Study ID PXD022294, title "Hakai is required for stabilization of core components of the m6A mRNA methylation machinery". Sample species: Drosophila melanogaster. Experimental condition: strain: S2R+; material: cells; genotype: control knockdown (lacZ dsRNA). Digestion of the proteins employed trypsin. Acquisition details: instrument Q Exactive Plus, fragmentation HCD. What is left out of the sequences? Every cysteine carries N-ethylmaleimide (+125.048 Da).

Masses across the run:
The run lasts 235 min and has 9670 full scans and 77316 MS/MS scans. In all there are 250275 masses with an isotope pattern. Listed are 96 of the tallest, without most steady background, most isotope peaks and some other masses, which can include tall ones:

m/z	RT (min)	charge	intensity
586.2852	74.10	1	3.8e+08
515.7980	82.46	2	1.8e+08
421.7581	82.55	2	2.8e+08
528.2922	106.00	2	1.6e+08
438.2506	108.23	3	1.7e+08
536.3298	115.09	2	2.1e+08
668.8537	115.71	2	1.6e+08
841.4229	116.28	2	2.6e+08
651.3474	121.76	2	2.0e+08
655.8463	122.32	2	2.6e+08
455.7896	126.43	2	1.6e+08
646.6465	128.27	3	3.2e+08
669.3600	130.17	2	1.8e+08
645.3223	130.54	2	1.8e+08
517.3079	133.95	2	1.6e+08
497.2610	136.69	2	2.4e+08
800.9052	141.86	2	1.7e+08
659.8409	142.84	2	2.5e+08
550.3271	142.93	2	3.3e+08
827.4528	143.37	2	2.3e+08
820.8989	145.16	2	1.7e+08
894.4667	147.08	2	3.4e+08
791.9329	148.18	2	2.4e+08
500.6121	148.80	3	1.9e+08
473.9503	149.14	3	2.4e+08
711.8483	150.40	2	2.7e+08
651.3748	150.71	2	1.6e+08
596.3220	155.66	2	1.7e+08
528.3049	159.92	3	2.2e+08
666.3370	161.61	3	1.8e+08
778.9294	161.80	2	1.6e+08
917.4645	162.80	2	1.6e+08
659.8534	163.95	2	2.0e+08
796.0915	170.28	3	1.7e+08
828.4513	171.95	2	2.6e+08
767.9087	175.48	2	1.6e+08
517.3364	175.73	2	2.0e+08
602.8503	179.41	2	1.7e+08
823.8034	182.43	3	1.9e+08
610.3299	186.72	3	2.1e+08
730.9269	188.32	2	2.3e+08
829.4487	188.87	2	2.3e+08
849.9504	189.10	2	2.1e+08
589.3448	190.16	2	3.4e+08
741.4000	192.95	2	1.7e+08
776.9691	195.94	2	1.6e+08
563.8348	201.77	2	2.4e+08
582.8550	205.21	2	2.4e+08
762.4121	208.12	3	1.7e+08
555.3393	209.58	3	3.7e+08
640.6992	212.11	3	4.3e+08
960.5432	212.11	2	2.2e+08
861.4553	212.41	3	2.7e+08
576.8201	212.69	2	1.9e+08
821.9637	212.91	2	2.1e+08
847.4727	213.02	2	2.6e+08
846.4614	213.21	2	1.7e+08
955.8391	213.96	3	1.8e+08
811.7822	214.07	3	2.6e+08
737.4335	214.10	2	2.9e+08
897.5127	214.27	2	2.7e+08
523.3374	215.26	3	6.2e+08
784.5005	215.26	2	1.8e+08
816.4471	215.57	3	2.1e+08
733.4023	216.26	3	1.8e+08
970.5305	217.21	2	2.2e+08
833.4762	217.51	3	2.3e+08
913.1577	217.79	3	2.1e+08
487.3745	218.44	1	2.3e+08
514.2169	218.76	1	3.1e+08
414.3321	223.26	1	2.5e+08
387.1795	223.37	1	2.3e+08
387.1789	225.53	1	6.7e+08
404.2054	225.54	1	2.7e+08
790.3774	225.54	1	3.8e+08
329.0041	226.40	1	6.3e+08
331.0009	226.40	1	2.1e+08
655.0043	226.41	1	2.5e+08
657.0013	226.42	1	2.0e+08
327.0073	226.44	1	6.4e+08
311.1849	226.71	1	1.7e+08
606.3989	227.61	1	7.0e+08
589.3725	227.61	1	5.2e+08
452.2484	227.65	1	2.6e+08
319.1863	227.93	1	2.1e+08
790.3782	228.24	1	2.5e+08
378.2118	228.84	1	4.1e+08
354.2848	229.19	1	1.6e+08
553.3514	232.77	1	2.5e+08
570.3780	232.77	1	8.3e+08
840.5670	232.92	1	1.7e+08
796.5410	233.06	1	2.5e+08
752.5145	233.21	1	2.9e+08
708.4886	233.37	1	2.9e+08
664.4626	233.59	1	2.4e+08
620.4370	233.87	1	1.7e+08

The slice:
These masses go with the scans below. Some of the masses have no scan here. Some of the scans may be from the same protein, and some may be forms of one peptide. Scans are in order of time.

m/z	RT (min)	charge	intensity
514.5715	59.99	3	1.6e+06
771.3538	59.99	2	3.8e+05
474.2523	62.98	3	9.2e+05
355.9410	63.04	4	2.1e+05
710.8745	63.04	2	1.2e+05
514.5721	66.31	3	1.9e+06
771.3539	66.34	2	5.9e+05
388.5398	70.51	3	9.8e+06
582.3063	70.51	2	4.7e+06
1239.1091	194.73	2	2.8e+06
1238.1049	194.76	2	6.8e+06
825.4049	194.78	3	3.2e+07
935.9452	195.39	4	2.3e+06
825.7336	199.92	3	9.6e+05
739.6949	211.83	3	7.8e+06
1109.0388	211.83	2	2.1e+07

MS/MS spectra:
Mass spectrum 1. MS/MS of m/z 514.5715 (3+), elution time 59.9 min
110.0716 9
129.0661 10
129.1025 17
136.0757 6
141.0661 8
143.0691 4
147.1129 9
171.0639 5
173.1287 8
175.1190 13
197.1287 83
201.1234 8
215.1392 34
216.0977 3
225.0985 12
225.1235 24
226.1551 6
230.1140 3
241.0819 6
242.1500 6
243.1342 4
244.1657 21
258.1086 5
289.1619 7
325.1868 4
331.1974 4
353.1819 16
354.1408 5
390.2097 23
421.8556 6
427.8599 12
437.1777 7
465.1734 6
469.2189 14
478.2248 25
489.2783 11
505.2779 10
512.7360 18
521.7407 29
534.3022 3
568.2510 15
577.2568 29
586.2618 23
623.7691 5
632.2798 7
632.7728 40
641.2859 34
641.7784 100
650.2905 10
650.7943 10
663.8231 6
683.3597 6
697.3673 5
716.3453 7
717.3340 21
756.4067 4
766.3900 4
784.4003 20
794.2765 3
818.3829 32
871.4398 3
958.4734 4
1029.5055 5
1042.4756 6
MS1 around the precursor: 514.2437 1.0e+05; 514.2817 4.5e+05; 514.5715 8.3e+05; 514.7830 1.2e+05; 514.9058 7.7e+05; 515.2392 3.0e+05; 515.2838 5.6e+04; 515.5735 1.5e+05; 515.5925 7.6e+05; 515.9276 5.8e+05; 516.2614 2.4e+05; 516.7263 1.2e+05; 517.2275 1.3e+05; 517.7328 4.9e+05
Leading candidate: ELQESHTCVTNR
Chance of being right: 0.99
Competing matches: -
Annotation: [(175.1190, "y1"), (289.1619, "y2"), (390.2097, "y3"), (489.2783, "y4"), (717.3340, "y5"), (818.3829, "y6"), (478.2248, "y7^2+"), (1042.4756, "y8"), (521.7407, "y8^2+"), (586.2618, "y9^2+"), (650.2905, "y10^2+"), (243.1342, "b2"), (469.2189, "y7-H2O^2+"), (512.7360, "y8-H2O^2+"), (577.2568, "y9-H2O^2+"), (641.2859, "y10-H2O^2+"), (641.7784, "y10-NH3^2+"), (225.1235, "b2-H2O"), (353.1819, "b3-H2O"), (215.1392, "a2"), (173.1287, "internal VT-CO"), (201.1234, "internal VT"), (216.0977, "internal TN"), (225.0985, "internal SH"), (230.1140, "internal QE-CO"), (242.1500, "internal LQ"), (258.1086, "internal QE"), (354.1408, "internal ESH"), (110.0716, "H immonium"), (650.7943, "y10^2+ 13C")]

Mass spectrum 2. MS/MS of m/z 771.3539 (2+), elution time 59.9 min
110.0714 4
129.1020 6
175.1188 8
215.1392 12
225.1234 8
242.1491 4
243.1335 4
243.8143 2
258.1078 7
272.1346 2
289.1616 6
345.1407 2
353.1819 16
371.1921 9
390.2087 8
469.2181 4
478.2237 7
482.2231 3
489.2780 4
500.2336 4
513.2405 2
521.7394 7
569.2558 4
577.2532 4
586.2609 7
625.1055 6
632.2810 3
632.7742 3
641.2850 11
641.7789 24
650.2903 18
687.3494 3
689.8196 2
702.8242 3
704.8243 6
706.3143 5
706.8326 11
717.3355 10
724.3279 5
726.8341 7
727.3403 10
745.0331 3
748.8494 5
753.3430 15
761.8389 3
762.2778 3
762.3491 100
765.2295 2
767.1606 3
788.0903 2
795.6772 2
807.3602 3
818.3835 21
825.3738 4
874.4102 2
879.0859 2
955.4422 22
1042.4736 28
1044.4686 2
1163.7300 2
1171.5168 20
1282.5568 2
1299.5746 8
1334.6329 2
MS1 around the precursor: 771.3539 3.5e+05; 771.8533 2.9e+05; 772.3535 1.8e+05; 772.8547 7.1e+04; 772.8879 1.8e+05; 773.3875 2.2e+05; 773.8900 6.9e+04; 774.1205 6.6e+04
The same neutral mass as scan 1, in a different charge state and at about the same time. Recurring here: that scan's y4, y5, y6, y7^2+, y8, y8^2+, y9^2+ and y10^2+.
Leading candidate: ELQESHTCVTNR
Chance of being right: 0.99
Competing matches: -
Annotation: [(175.1188, "y1"), (289.1616, "y2"), (390.2087, "y3"), (489.2780, "y4"), (717.3355, "y5"), (818.3835, "y6"), (955.4422, "y7"), (478.2237, "y7^2+"), (1042.4736, "y8"), (521.7394, "y8^2+"), (1171.5168, "y9"), (586.2609, "y9^2+"), (1299.5746, "y10"), (650.2903, "y10^2+"), (706.8326, "y11^2+"), (243.1335, "b2"), (371.1921, "b3"), (500.2336, "b4"), (724.3279, "b6"), (825.3738, "b7"), (272.1346, "y2-NH3"), (469.2181, "y7-H2O^2+"), (577.2532, "y9-H2O^2+"), (1282.5568, "y10-NH3"), (641.2850, "y10-H2O^2+"), (641.7789, "y10-NH3^2+"), (225.1234, "b2-H2O"), (353.1819, "b3-H2O"), (482.2231, "b4-H2O"), (569.2558, "b5-H2O"), (706.3143, "b6-H2O"), (807.3602, "b7-H2O"), (215.1392, "a2"), (762.3491, "precursor-H2O^2+"), (242.1491, "internal LQ"), (258.1078, "internal QE"), (345.1407, "internal QES"), (110.0714, "H immonium")]

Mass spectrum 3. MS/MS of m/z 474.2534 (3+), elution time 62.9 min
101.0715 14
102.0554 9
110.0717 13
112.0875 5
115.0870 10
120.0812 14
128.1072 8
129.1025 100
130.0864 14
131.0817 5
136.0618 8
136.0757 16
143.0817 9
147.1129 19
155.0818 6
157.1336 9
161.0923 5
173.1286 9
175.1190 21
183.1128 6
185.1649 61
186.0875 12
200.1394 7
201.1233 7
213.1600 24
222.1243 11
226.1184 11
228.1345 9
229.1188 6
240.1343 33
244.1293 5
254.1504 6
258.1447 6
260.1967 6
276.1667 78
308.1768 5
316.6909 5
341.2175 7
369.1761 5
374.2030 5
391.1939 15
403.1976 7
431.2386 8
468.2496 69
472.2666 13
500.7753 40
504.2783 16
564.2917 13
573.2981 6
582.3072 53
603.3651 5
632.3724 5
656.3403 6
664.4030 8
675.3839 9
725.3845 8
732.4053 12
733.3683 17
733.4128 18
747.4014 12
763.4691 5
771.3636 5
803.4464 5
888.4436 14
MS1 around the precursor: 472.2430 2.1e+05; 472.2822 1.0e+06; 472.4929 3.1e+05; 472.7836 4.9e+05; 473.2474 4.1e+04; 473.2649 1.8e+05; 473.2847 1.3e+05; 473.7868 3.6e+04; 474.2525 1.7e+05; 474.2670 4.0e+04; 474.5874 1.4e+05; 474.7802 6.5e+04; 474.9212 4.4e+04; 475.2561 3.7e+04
Leading candidate: EKYGPVDKLDTR
Chance of being right: 0.99
Competing matches: -
Annotation: [(175.1190, "y1"), (276.1667, "y2"), (391.1939, "y3"), (504.2783, "y4"), (632.3724, "y5"), (316.6909, "y5^2+"), (747.4014, "y6"), (374.2030, "y6^2+"), (472.2666, "y8^2+"), (500.7753, "y9^2+"), (582.3072, "y10^2+"), (431.2386, "y11^3+"), (258.1447, "b2"), (573.2981, "b10^2+"), (244.1293, "y4-NH3^2+"), (308.1768, "y5-NH3^2+"), (240.1343, "b2-H2O"), (403.1976, "b3-H2O"), (656.3403, "b6-H2O"), (771.3636, "b7-H2O"), (564.2917, "b10-H2O^2+"), (102.0554, "a1"), (468.2496, "precursor-H2O^3+"), (155.0818, "internal GP"), (201.1233, "internal LD-CO"), (229.1188, "internal LD"), (254.1504, "internal GPV"), (369.1761, "internal GPVD"), (112.0875, "R-NH3 immonium"), (136.0757, "Y immonium")]

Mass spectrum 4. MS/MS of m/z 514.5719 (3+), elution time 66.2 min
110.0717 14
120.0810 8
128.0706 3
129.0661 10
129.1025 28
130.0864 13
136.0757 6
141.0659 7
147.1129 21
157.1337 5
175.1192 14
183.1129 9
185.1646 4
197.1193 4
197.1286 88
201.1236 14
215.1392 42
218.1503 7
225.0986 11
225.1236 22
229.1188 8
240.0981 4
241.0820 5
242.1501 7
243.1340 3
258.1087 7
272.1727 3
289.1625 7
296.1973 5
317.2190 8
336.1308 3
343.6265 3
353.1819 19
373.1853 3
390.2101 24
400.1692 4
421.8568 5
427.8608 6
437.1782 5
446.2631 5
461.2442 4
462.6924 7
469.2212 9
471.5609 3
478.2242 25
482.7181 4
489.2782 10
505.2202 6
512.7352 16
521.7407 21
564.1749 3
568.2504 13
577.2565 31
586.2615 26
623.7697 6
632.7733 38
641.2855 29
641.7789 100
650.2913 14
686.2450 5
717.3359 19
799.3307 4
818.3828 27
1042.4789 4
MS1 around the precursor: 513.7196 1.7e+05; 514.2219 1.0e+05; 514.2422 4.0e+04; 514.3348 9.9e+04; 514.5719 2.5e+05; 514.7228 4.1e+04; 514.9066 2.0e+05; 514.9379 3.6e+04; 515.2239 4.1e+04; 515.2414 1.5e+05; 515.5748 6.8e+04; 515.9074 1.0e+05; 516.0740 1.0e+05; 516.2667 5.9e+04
Same neutral mass as scan 2, in a different charge state, but 6 min later. Shared peaks include that scan's y4, y5, y6, y7^2+, y8, y8^2+, y9^2+ and y10^2+.
Leading candidate: ELQESHTCVTNR
Chance of being right: 0.99
Competing matches: -
Annotation: [(175.1192, "y1"), (289.1625, "y2"), (390.2101, "y3"), (489.2782, "y4"), (717.3359, "y5"), (818.3828, "y6"), (478.2242, "y7^2+"), (1042.4789, "y8"), (521.7407, "y8^2+"), (586.2615, "y9^2+"), (650.2913, "y10^2+"), (471.5609, "y11^3+"), (243.1340, "b2"), (373.1853, "y3-NH3"), (469.2212, "y7-H2O^2+"), (512.7352, "y8-H2O^2+"), (577.2565, "y9-H2O^2+"), (641.2855, "y10-H2O^2+"), (641.7789, "y10-NH3^2+"), (225.1236, "b2-H2O"), (353.1819, "b3-H2O"), (215.1392, "a2"), (183.1129, "internal VT-H2O"), (201.1236, "internal VT"), (225.0986, "internal SH"), (240.0981, "internal QE-H2O"), (242.1501, "internal LQ"), (258.1087, "internal QE"), (110.0717, "H immonium")]

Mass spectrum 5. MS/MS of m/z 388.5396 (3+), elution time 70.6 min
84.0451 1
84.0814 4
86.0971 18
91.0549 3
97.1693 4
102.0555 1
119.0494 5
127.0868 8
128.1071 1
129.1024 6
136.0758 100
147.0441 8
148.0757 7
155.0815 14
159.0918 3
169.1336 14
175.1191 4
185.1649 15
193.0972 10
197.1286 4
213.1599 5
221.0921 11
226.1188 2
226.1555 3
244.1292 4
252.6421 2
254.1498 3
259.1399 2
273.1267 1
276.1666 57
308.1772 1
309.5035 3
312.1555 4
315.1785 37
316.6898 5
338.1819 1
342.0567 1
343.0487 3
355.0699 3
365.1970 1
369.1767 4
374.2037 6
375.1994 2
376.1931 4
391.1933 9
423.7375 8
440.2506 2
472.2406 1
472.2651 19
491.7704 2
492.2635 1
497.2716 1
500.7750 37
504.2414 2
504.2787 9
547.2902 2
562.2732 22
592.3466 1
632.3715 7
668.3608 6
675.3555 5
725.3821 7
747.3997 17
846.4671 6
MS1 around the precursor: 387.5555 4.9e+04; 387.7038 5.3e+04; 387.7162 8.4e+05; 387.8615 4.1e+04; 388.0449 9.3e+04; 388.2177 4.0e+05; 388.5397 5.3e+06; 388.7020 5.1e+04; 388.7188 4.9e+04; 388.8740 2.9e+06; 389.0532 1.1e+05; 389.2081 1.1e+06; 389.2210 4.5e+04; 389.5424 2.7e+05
Relative to scan 3, the neutral mass is about 257.14 Da lighter. Recurring here: scan 3's y3, y4, y5, y5^2+, y6, y6^2+, y8^2+ and y9^2+.
Leading candidate: YGPVDKLDTR
Chance of being right: 0.99
Competing matches: -
Annotation: [(175.1191, "y1"), (276.1666, "y2"), (391.1933, "y3"), (504.2787, "y4"), (252.6421, "y4^2+"), (632.3715, "y5"), (316.6898, "y5^2+"), (747.3997, "y6"), (374.2037, "y6^2+"), (846.4671, "y7"), (423.7375, "y7^2+"), (472.2651, "y8^2+"), (315.1785, "y8^3+"), (500.7750, "y9^2+"), (221.0921, "b2"), (259.1399, "y2-NH3"), (244.1292, "y4-NH3^2+"), (308.1772, "y5-NH3^2+"), (365.1970, "y6-H2O^2+"), (491.7704, "y9-H2O^2+"), (492.2635, "y9-NH3^2+"), (193.0972, "a2"), (127.0868, "internal GP-CO"), (155.0815, "internal GP"), (169.1336, "internal PV-CO"), (197.1286, "internal PV"), (254.1498, "internal GPV"), (312.1555, "internal PVD"), (369.1767, "internal GPVD"), (440.2506, "internal PVDK"), (472.2406, "internal DKLD"), (668.3608, "internal PVDKLD"), (84.0814, "K-NH3 immonium"), (86.0971, "L/I immonium"), (136.0758, "Y immonium")]

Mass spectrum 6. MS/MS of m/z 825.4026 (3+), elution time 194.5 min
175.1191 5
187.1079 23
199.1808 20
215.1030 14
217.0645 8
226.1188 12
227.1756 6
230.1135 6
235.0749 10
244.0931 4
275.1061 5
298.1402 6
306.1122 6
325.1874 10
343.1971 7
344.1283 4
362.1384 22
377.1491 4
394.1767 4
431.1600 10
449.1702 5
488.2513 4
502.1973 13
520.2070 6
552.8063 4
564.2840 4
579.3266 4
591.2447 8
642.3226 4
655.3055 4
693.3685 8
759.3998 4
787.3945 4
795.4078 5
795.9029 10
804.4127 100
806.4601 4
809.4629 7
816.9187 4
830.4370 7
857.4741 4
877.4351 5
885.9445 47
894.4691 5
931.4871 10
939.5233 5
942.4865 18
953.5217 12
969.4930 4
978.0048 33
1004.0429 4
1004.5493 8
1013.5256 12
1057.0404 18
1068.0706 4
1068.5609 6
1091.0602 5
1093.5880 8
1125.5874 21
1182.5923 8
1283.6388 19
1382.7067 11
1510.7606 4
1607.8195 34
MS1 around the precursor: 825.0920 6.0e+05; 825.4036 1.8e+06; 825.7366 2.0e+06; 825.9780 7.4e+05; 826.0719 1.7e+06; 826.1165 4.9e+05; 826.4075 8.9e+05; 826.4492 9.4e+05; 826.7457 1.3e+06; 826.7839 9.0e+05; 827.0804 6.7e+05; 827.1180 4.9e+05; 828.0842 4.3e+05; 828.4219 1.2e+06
Leading candidate: DVM[+15.9949]SAALYPQVTNDFLNFREK
Chance of being right: 0.99
Competing matches: -
Annotation: [(579.3266, "y4"), (693.3685, "y5"), (806.4601, "y6"), (953.5217, "y7"), (1182.5923, "y9"), (1283.6388, "y10"), (642.3226, "y10^2+"), (1382.7067, "y11"), (1510.7606, "y12"), (1607.8195, "y13"), (804.4127, "y13^2+"), (885.9445, "y14^2+"), (942.4865, "y15^2+"), (978.0048, "y16^2+"), (1013.5256, "y17^2+"), (1057.0404, "y18^2+"), (215.1030, "b2"), (362.1384, "b3"), (449.1702, "b4"), (520.2070, "b5"), (591.2447, "b6"), (795.4078, "y13-H2O^2+"), (795.9029, "y13-NH3^2+"), (877.4351, "y14-NH3^2+"), (969.4930, "y16-NH3^2+"), (298.1402, "b3-CH4SO"), (344.1283, "b3-H2O"), (431.1600, "b4-H2O"), (502.1973, "b5-H2O"), (187.1079, "a2"), (217.0645, "internal M[+15.9949]S-H2O"), (226.1188, "internal PQ"), (230.1135, "internal SAA"), (235.0749, "internal M[+15.9949]S"), (306.1122, "internal M[+15.9949]SA"), (325.1874, "internal PQV"), (343.1971, "internal SAAL"), (377.1491, "internal NDF"), (488.2513, "internal YPQV"), (655.3055, "internal PQVTND")]

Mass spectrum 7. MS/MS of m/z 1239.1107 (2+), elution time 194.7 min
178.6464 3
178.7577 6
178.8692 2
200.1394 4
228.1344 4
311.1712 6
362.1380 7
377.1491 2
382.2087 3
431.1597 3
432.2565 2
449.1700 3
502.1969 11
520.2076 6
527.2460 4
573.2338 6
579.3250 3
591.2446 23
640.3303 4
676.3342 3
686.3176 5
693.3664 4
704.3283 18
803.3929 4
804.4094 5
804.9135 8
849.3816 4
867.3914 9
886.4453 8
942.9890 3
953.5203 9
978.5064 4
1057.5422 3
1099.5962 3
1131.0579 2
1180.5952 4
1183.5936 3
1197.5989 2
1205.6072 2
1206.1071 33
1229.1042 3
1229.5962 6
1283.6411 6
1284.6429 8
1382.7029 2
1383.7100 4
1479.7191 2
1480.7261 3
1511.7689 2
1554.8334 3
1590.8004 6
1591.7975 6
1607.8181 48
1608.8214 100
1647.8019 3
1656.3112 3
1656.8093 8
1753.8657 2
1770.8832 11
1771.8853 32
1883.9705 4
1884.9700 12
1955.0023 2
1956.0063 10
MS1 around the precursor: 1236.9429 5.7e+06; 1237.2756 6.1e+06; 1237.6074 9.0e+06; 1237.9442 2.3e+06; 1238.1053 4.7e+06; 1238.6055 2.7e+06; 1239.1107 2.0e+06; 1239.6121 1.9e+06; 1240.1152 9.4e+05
Leading candidate: DVM[+15.9949]SAALYPQVTNDFLNFREK with an M+3 precursor
Chance of being right: 0.45
Competing matches: DVM[+15.9949]SAALYPQ[+0.9840]VTNDFLNFREK with an M+2 precursor (prob. 0.35); DVM[+15.9949]SAALYPQVTN[+0.9840]DFLNFREK with an M+2 precursor (prob. 0.20)
A deamidated peptide is hard to tell from a heavier isotope of the unmodified one.
Annotation for the leading candidate: [(432.2565, "y3"), (579.3250, "y4"), (693.3664, "y5"), (953.5203, "y7"), (1283.6411, "y10"), (1382.7029, "y11"), (1607.8181, "y13"), (804.4094, "y13^2+"), (1770.8832, "y14"), (1883.9705, "y15"), (1955.0023, "y16"), (362.1380, "b3"), (449.1700, "b4"), (520.2076, "b5"), (591.2446, "b6"), (704.3283, "b7"), (867.3914, "b8"), (1590.8004, "y13-NH3"), (1753.8657, "y14-NH3"), (431.1597, "b4-H2O"), (502.1969, "b5-H2O"), (527.2460, "b6-CH4SO"), (573.2338, "b6-H2O"), (640.3303, "b7-CH4SO"), (686.3176, "b7-H2O"), (803.3929, "b8-CH4SO"), (849.3816, "b8-H2O"), (676.3342, "a7"), (1205.6072, "precursor-CH4SO^2+"), (377.1491, "internal M[+15.9949]SAA"), (804.9135, "y13^2+ 13C"), (1206.1071, "precursor-CH4SO^2+ 13C"), (1284.6429, "y10 13C"), (1383.7100, "y11 13C"), (1591.7975, "y13-NH3 13C"), (1608.8214, "y13 13C"), (1771.8853, "y14 13C"), (1884.9700, "y15 13C"), (1956.0063, "y16 13C")]

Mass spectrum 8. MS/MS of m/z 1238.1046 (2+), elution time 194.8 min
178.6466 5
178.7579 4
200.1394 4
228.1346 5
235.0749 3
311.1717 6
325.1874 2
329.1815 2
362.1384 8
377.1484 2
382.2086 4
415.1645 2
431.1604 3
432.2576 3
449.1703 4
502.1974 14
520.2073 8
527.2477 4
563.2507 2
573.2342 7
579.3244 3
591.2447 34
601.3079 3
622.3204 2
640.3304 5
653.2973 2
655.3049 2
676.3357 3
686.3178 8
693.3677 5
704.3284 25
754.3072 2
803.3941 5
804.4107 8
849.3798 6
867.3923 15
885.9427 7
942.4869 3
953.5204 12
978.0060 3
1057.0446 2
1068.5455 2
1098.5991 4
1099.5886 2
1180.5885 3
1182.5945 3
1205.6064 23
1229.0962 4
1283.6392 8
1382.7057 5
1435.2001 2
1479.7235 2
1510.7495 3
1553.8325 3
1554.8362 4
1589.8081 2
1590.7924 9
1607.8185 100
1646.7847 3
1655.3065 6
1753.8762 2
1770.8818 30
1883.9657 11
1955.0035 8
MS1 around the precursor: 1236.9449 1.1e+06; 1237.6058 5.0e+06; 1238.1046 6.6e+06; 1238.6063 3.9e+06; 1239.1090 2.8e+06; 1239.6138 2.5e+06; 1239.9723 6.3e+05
Leading candidate: DVM[+15.9949]SAALYPQVTNDFLNFREK with an M+1 precursor
Chance of being right: 0.99
Competing matches: -
Annotation: [(432.2576, "y3"), (579.3244, "y4"), (693.3677, "y5"), (953.5204, "y7"), (1068.5455, "y8"), (1182.5945, "y9"), (1283.6392, "y10"), (1382.7057, "y11"), (1607.8185, "y13"), (804.4107, "y13^2+"), (1770.8818, "y14"), (885.9427, "y14^2+"), (1883.9657, "y15"), (942.4869, "y15^2+"), (1955.0035, "y16"), (978.0060, "y16^2+"), (1057.0446, "y18^2+"), (362.1384, "b3"), (449.1703, "b4"), (520.2073, "b5"), (591.2447, "b6"), (704.3284, "b7"), (867.3923, "b8"), (676.3357, "y5-NH3"), (1589.8081, "y13-H2O"), (1590.7924, "y13-NH3"), (431.1604, "b4-H2O"), (502.1974, "b5-H2O"), (527.2477, "b6-CH4SO"), (573.2342, "b6-H2O"), (640.3304, "b7-CH4SO"), (686.3178, "b7-H2O"), (803.3941, "b8-CH4SO"), (849.3798, "b8-H2O"), (563.2507, "a6"), (1205.6064, "precursor-CH4SO^2+"), (1229.0962, "precursor-NH3^2+"), (200.1394, "internal QV-CO"), (228.1346, "internal QV"), (235.0749, "internal M[+15.9949]S"), (311.1717, "internal QVT-H2O"), (325.1874, "internal PQV"), (329.1815, "internal QVT"), (377.1484, "internal NDF"), (655.3049, "internal PQVTND")]

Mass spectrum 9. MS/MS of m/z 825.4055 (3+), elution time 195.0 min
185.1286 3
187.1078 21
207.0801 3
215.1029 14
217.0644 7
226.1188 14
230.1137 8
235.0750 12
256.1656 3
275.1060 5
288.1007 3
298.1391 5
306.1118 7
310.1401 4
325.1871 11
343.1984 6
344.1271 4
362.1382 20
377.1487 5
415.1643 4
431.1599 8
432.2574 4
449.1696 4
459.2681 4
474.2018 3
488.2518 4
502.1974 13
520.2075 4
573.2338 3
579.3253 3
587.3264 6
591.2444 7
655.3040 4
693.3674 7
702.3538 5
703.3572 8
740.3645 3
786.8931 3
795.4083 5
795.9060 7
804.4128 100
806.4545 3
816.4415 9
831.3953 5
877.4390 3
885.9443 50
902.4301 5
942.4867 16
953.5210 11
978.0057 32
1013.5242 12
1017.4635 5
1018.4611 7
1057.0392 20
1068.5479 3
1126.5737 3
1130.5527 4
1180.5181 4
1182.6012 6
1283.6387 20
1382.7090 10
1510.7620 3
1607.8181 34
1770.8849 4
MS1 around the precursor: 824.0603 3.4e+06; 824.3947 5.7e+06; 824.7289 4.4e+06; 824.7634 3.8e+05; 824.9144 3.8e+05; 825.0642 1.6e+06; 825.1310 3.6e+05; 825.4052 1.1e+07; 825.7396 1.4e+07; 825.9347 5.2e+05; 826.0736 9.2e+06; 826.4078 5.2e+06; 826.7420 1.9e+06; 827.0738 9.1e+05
Same precursor as scan 6 and at about the same time. Shared peaks include that scan's y12, y13, y13^2+, y14^2+, y15^2+, y16^2+, y17^2+ and y18^2+.
Leading candidate: DVM[+15.9949]SAALYPQVTNDFLNFREK
Chance of being right: 0.99
Competing matches: -
Annotation: [(432.2574, "y3"), (579.3253, "y4"), (693.3674, "y5"), (806.4545, "y6"), (953.5210, "y7"), (1068.5479, "y8"), (1182.6012, "y9"), (1283.6387, "y10"), (1382.7090, "y11"), (1510.7620, "y12"), (1607.8181, "y13"), (804.4128, "y13^2+"), (1770.8849, "y14"), (885.9443, "y14^2+"), (942.4867, "y15^2+"), (978.0057, "y16^2+"), (1013.5242, "y17^2+"), (1057.0392, "y18^2+"), (1130.5527, "y19^2+"), (215.1029, "b2"), (362.1382, "b3"), (449.1696, "b4"), (520.2075, "b5"), (591.2444, "b6"), (795.4083, "y13-H2O^2+"), (795.9060, "y13-NH3^2+"), (877.4390, "y14-NH3^2+"), (298.1391, "b3-CH4SO"), (344.1271, "b3-H2O"), (431.1599, "b4-H2O"), (502.1974, "b5-H2O"), (573.2338, "b6-H2O"), (187.1078, "a2"), (185.1286, "internal AL"), (207.0801, "internal M[+15.9949]S-CO"), (217.0644, "internal M[+15.9949]S-H2O"), (226.1188, "internal PQ"), (230.1137, "internal SAA"), (235.0750, "internal M[+15.9949]S"), (256.1656, "internal AAL"), (288.1007, "internal M[+15.9949]SA-H2O"), (306.1118, "internal M[+15.9949]SA"), (325.1871, "internal PQV"), (343.1984, "internal SAAL"), (377.1487, "internal NDF"), (488.2518, "internal YPQV"), (655.3040, "internal PQVTND")]
Likely interfering peptide: AFTFHVLPETFYDAEDQGNLR [z=3] - y4 459.2681, y5 587.3264, y6 702.3538, b6 703.3572, b7 816.4415, y7 831.3953, y8 902.4301, y9 1017.4635, y10 1180.5181

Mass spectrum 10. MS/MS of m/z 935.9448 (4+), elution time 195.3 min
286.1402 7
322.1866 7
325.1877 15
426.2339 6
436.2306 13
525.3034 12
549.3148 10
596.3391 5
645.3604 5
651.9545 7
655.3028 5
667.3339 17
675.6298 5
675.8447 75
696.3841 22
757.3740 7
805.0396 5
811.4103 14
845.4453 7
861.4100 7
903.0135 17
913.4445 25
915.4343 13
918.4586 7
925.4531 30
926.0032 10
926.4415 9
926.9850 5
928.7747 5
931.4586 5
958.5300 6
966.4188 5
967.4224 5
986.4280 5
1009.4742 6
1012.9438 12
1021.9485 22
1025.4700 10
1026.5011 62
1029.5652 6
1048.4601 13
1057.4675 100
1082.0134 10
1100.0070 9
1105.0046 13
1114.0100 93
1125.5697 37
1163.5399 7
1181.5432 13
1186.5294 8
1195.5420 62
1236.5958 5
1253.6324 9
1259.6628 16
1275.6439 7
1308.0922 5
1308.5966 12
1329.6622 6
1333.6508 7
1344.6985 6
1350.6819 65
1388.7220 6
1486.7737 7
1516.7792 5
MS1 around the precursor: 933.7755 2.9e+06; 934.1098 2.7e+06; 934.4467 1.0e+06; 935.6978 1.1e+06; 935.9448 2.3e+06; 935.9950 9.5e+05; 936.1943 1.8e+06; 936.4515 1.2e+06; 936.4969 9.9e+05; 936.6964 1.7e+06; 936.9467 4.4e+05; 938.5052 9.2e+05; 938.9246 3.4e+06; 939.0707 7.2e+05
Leading candidate: ELQESHTCVTNRDVM[+15.9949]SAALYPQVTNDFLNFR with an M+1 precursor
Chance of being right: 0.85
Competing matches: -
Annotation: [(322.1866, "y2"), (436.2306, "y3"), (549.3148, "y4"), (696.3841, "y5"), (811.4103, "y6"), (925.4531, "y7"), (1026.5011, "y8"), (1125.5697, "y9"), (1253.6324, "y10"), (1350.6819, "y11"), (675.8447, "y11^2+"), (757.3740, "y12^2+"), (986.4280, "b16^2+"), (1021.9485, "b17^2+"), (1057.4675, "b18^2+"), (1114.0100, "b19^2+"), (1195.5420, "b20^2+"), (1308.0922, "b22^2+"), (1009.4742, "y8-NH3"), (1236.5958, "y10-NH3"), (1333.6508, "y11-NH3"), (667.3339, "y11-NH3^2+"), (1012.9438, "b17-H2O^2+"), (1048.4601, "b18-H2O^2+"), (1105.0046, "b19-H2O^2+"), (1186.5294, "b20-H2O^2+"), (325.1877, "internal PQV"), (426.2339, "internal PQVT"), (655.3028, "internal PQVTND"), (1308.5966, "b22^2+ 13C")]

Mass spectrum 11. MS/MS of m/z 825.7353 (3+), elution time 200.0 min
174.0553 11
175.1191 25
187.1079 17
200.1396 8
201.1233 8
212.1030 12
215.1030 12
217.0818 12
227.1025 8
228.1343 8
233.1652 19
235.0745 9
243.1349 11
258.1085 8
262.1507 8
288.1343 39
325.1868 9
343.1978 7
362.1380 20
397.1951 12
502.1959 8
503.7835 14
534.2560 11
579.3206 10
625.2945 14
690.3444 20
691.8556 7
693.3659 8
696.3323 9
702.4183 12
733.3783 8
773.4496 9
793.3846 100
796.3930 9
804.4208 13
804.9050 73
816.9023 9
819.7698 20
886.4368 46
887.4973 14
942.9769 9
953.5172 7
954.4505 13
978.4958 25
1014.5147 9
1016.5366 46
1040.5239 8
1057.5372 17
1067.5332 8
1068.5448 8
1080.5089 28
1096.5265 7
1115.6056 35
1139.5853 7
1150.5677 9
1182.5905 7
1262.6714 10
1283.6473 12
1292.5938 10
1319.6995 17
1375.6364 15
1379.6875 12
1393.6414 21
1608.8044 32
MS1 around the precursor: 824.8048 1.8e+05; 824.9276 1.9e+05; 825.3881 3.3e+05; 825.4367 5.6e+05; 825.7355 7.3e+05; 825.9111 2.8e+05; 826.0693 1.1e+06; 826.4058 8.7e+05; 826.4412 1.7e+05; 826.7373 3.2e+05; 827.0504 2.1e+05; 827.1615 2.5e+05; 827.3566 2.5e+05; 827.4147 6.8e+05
Against scan 9, this peptide measures about 0.99 Da heavier. Shared peaks include scan 9's b2, b3, y4, y5, y7, y8, y9 and y10. Moved by the same mass, divided by the ion's charge: scan 9's y13 to 1608.8044, y13^2+ to 804.9050, y14^2+ to 886.4368, y15^2+ to 942.9769, y16^2+ to 978.4958.
Leading candidate: DVM[+15.9949]SAALYPQ[+0.9840]VTNDFLNFREK
Chance of being right: 0.98
Competing matches: -
Annotation: [(579.3206, "y4"), (693.3659, "y5"), (953.5172, "y7"), (1068.5448, "y8"), (1182.5905, "y9"), (1283.6473, "y10"), (691.8556, "y11^2+"), (1608.8044, "y13"), (804.9050, "y13^2+"), (886.4368, "y14^2+"), (942.9769, "y15^2+"), (978.4958, "y16^2+"), (1057.5372, "y18^2+"), (215.1030, "b2"), (362.1380, "b3"), (796.3930, "y13-NH3^2+"), (502.1959, "b5-H2O"), (187.1079, "a2"), (343.1978, "internal SAAL")]

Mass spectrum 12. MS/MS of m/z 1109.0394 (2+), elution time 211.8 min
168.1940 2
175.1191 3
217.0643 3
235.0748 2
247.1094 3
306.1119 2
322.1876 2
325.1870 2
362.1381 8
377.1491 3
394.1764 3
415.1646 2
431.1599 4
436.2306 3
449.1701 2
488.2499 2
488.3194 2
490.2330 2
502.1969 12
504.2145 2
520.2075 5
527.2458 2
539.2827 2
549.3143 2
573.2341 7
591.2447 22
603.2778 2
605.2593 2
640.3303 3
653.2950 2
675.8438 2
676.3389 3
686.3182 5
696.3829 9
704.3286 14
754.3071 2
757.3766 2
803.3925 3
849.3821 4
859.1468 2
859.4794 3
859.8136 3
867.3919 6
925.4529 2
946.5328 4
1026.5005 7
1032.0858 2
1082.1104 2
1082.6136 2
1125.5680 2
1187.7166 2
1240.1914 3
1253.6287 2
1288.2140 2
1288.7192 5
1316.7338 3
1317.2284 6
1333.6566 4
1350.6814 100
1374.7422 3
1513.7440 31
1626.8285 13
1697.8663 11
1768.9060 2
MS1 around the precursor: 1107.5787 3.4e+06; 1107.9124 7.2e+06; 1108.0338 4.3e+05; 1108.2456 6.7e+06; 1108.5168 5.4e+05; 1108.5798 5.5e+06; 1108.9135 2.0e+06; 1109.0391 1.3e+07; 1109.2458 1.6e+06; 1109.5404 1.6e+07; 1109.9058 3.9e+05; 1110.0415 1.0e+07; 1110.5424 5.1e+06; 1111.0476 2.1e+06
Against scan 6, this peptide measures about 257.12 Da lighter. Shared peaks include that scan's b3, b4, b5 and b6. Moved by the same mass: scan 6's y9 to 925.4529 (y7 here), y10 to 1026.5005 (y8 here), y11 to 1125.5680 (y9 here), y12 to 1253.6287 (y10 here), y13 to 1350.6814 (y11 here).
Leading candidate: DVM[+15.9949]SAALYPQVTNDFLNFR
Chance of being right: 0.99
Competing matches: -
Annotation: [(175.1191, "y1"), (322.1876, "y2"), (436.2306, "y3"), (549.3143, "y4"), (696.3829, "y5"), (925.4529, "y7"), (1026.5005, "y8"), (1125.5680, "y9"), (1253.6287, "y10"), (1350.6814, "y11"), (675.8438, "y11^2+"), (1513.7440, "y12"), (757.3766, "y12^2+"), (1626.8285, "y13"), (1697.8663, "y14"), (1768.9060, "y15"), (362.1381, "b3"), (449.1701, "b4"), (520.2075, "b5"), (591.2447, "b6"), (704.3286, "b7"), (867.3919, "b8"), (1333.6566, "y11-NH3"), (431.1599, "b4-H2O"), (502.1969, "b5-H2O"), (527.2458, "b6-CH4SO"), (573.2341, "b6-H2O"), (640.3303, "b7-CH4SO"), (686.3182, "b7-H2O"), (803.3925, "b8-CH4SO"), (849.3821, "b8-H2O"), (217.0643, "internal M[+15.9949]S-H2O"), (235.0748, "internal M[+15.9949]S"), (247.1094, "internal VM[+15.9949]"), (306.1119, "internal M[+15.9949]SA"), (325.1870, "internal PQV"), (377.1491, "internal M[+15.9949]SAA"), (488.2499, "internal YPQV"), (490.2330, "internal NDFL")]

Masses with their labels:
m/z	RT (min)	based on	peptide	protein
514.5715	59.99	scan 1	ELQESHTCVTNR	Pcb
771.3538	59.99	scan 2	ELQESHTCVTNR	Pcb
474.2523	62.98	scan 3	EKYGPVDKLDTR	Pcb
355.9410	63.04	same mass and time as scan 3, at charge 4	EKYGPVDKLDTR	Pcb
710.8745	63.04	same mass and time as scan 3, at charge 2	EKYGPVDKLDTR	Pcb
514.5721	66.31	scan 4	ELQESHTCVTNR	Pcb
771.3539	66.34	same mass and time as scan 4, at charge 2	ELQESHTCVTNR	Pcb
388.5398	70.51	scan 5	YGPVDKLDTR	Pcb
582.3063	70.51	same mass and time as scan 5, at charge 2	YGPVDKLDTR	Pcb
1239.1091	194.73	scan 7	DVM[+15.9949]SAALYPQVTNDFLNFREK with an M+3 precursor (uncertain)	Pcb
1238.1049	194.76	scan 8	DVM[+15.9949]SAALYPQVTNDFLNFREK with an M+1 precursor	Pcb
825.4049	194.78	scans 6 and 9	DVM[+15.9949]SAALYPQVTNDFLNFREK	Pcb
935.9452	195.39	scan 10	ELQESHTCVTNRDVM[+15.9949]SAALYPQVTNDFLNFR with an M+1 precursor	Pcb
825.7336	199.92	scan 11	DVM[+15.9949]SAALYPQ[+0.9840]VTNDFLNFREK	Pcb
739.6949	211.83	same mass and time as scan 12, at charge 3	DVM[+15.9949]SAALYPQVTNDFLNFR	Pcb
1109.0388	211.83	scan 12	DVM[+15.9949]SAALYPQVTNDFLNFR	Pcb

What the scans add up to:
- Scans 1, 2, 3, 4, 5, 6, 7, 8, 9, 10, 11 and 12: 6 peptides of Pyruvate carboxylase (Pcb, Q0E9E2). These scans cover residues 1012-1054 of its 1197 residues.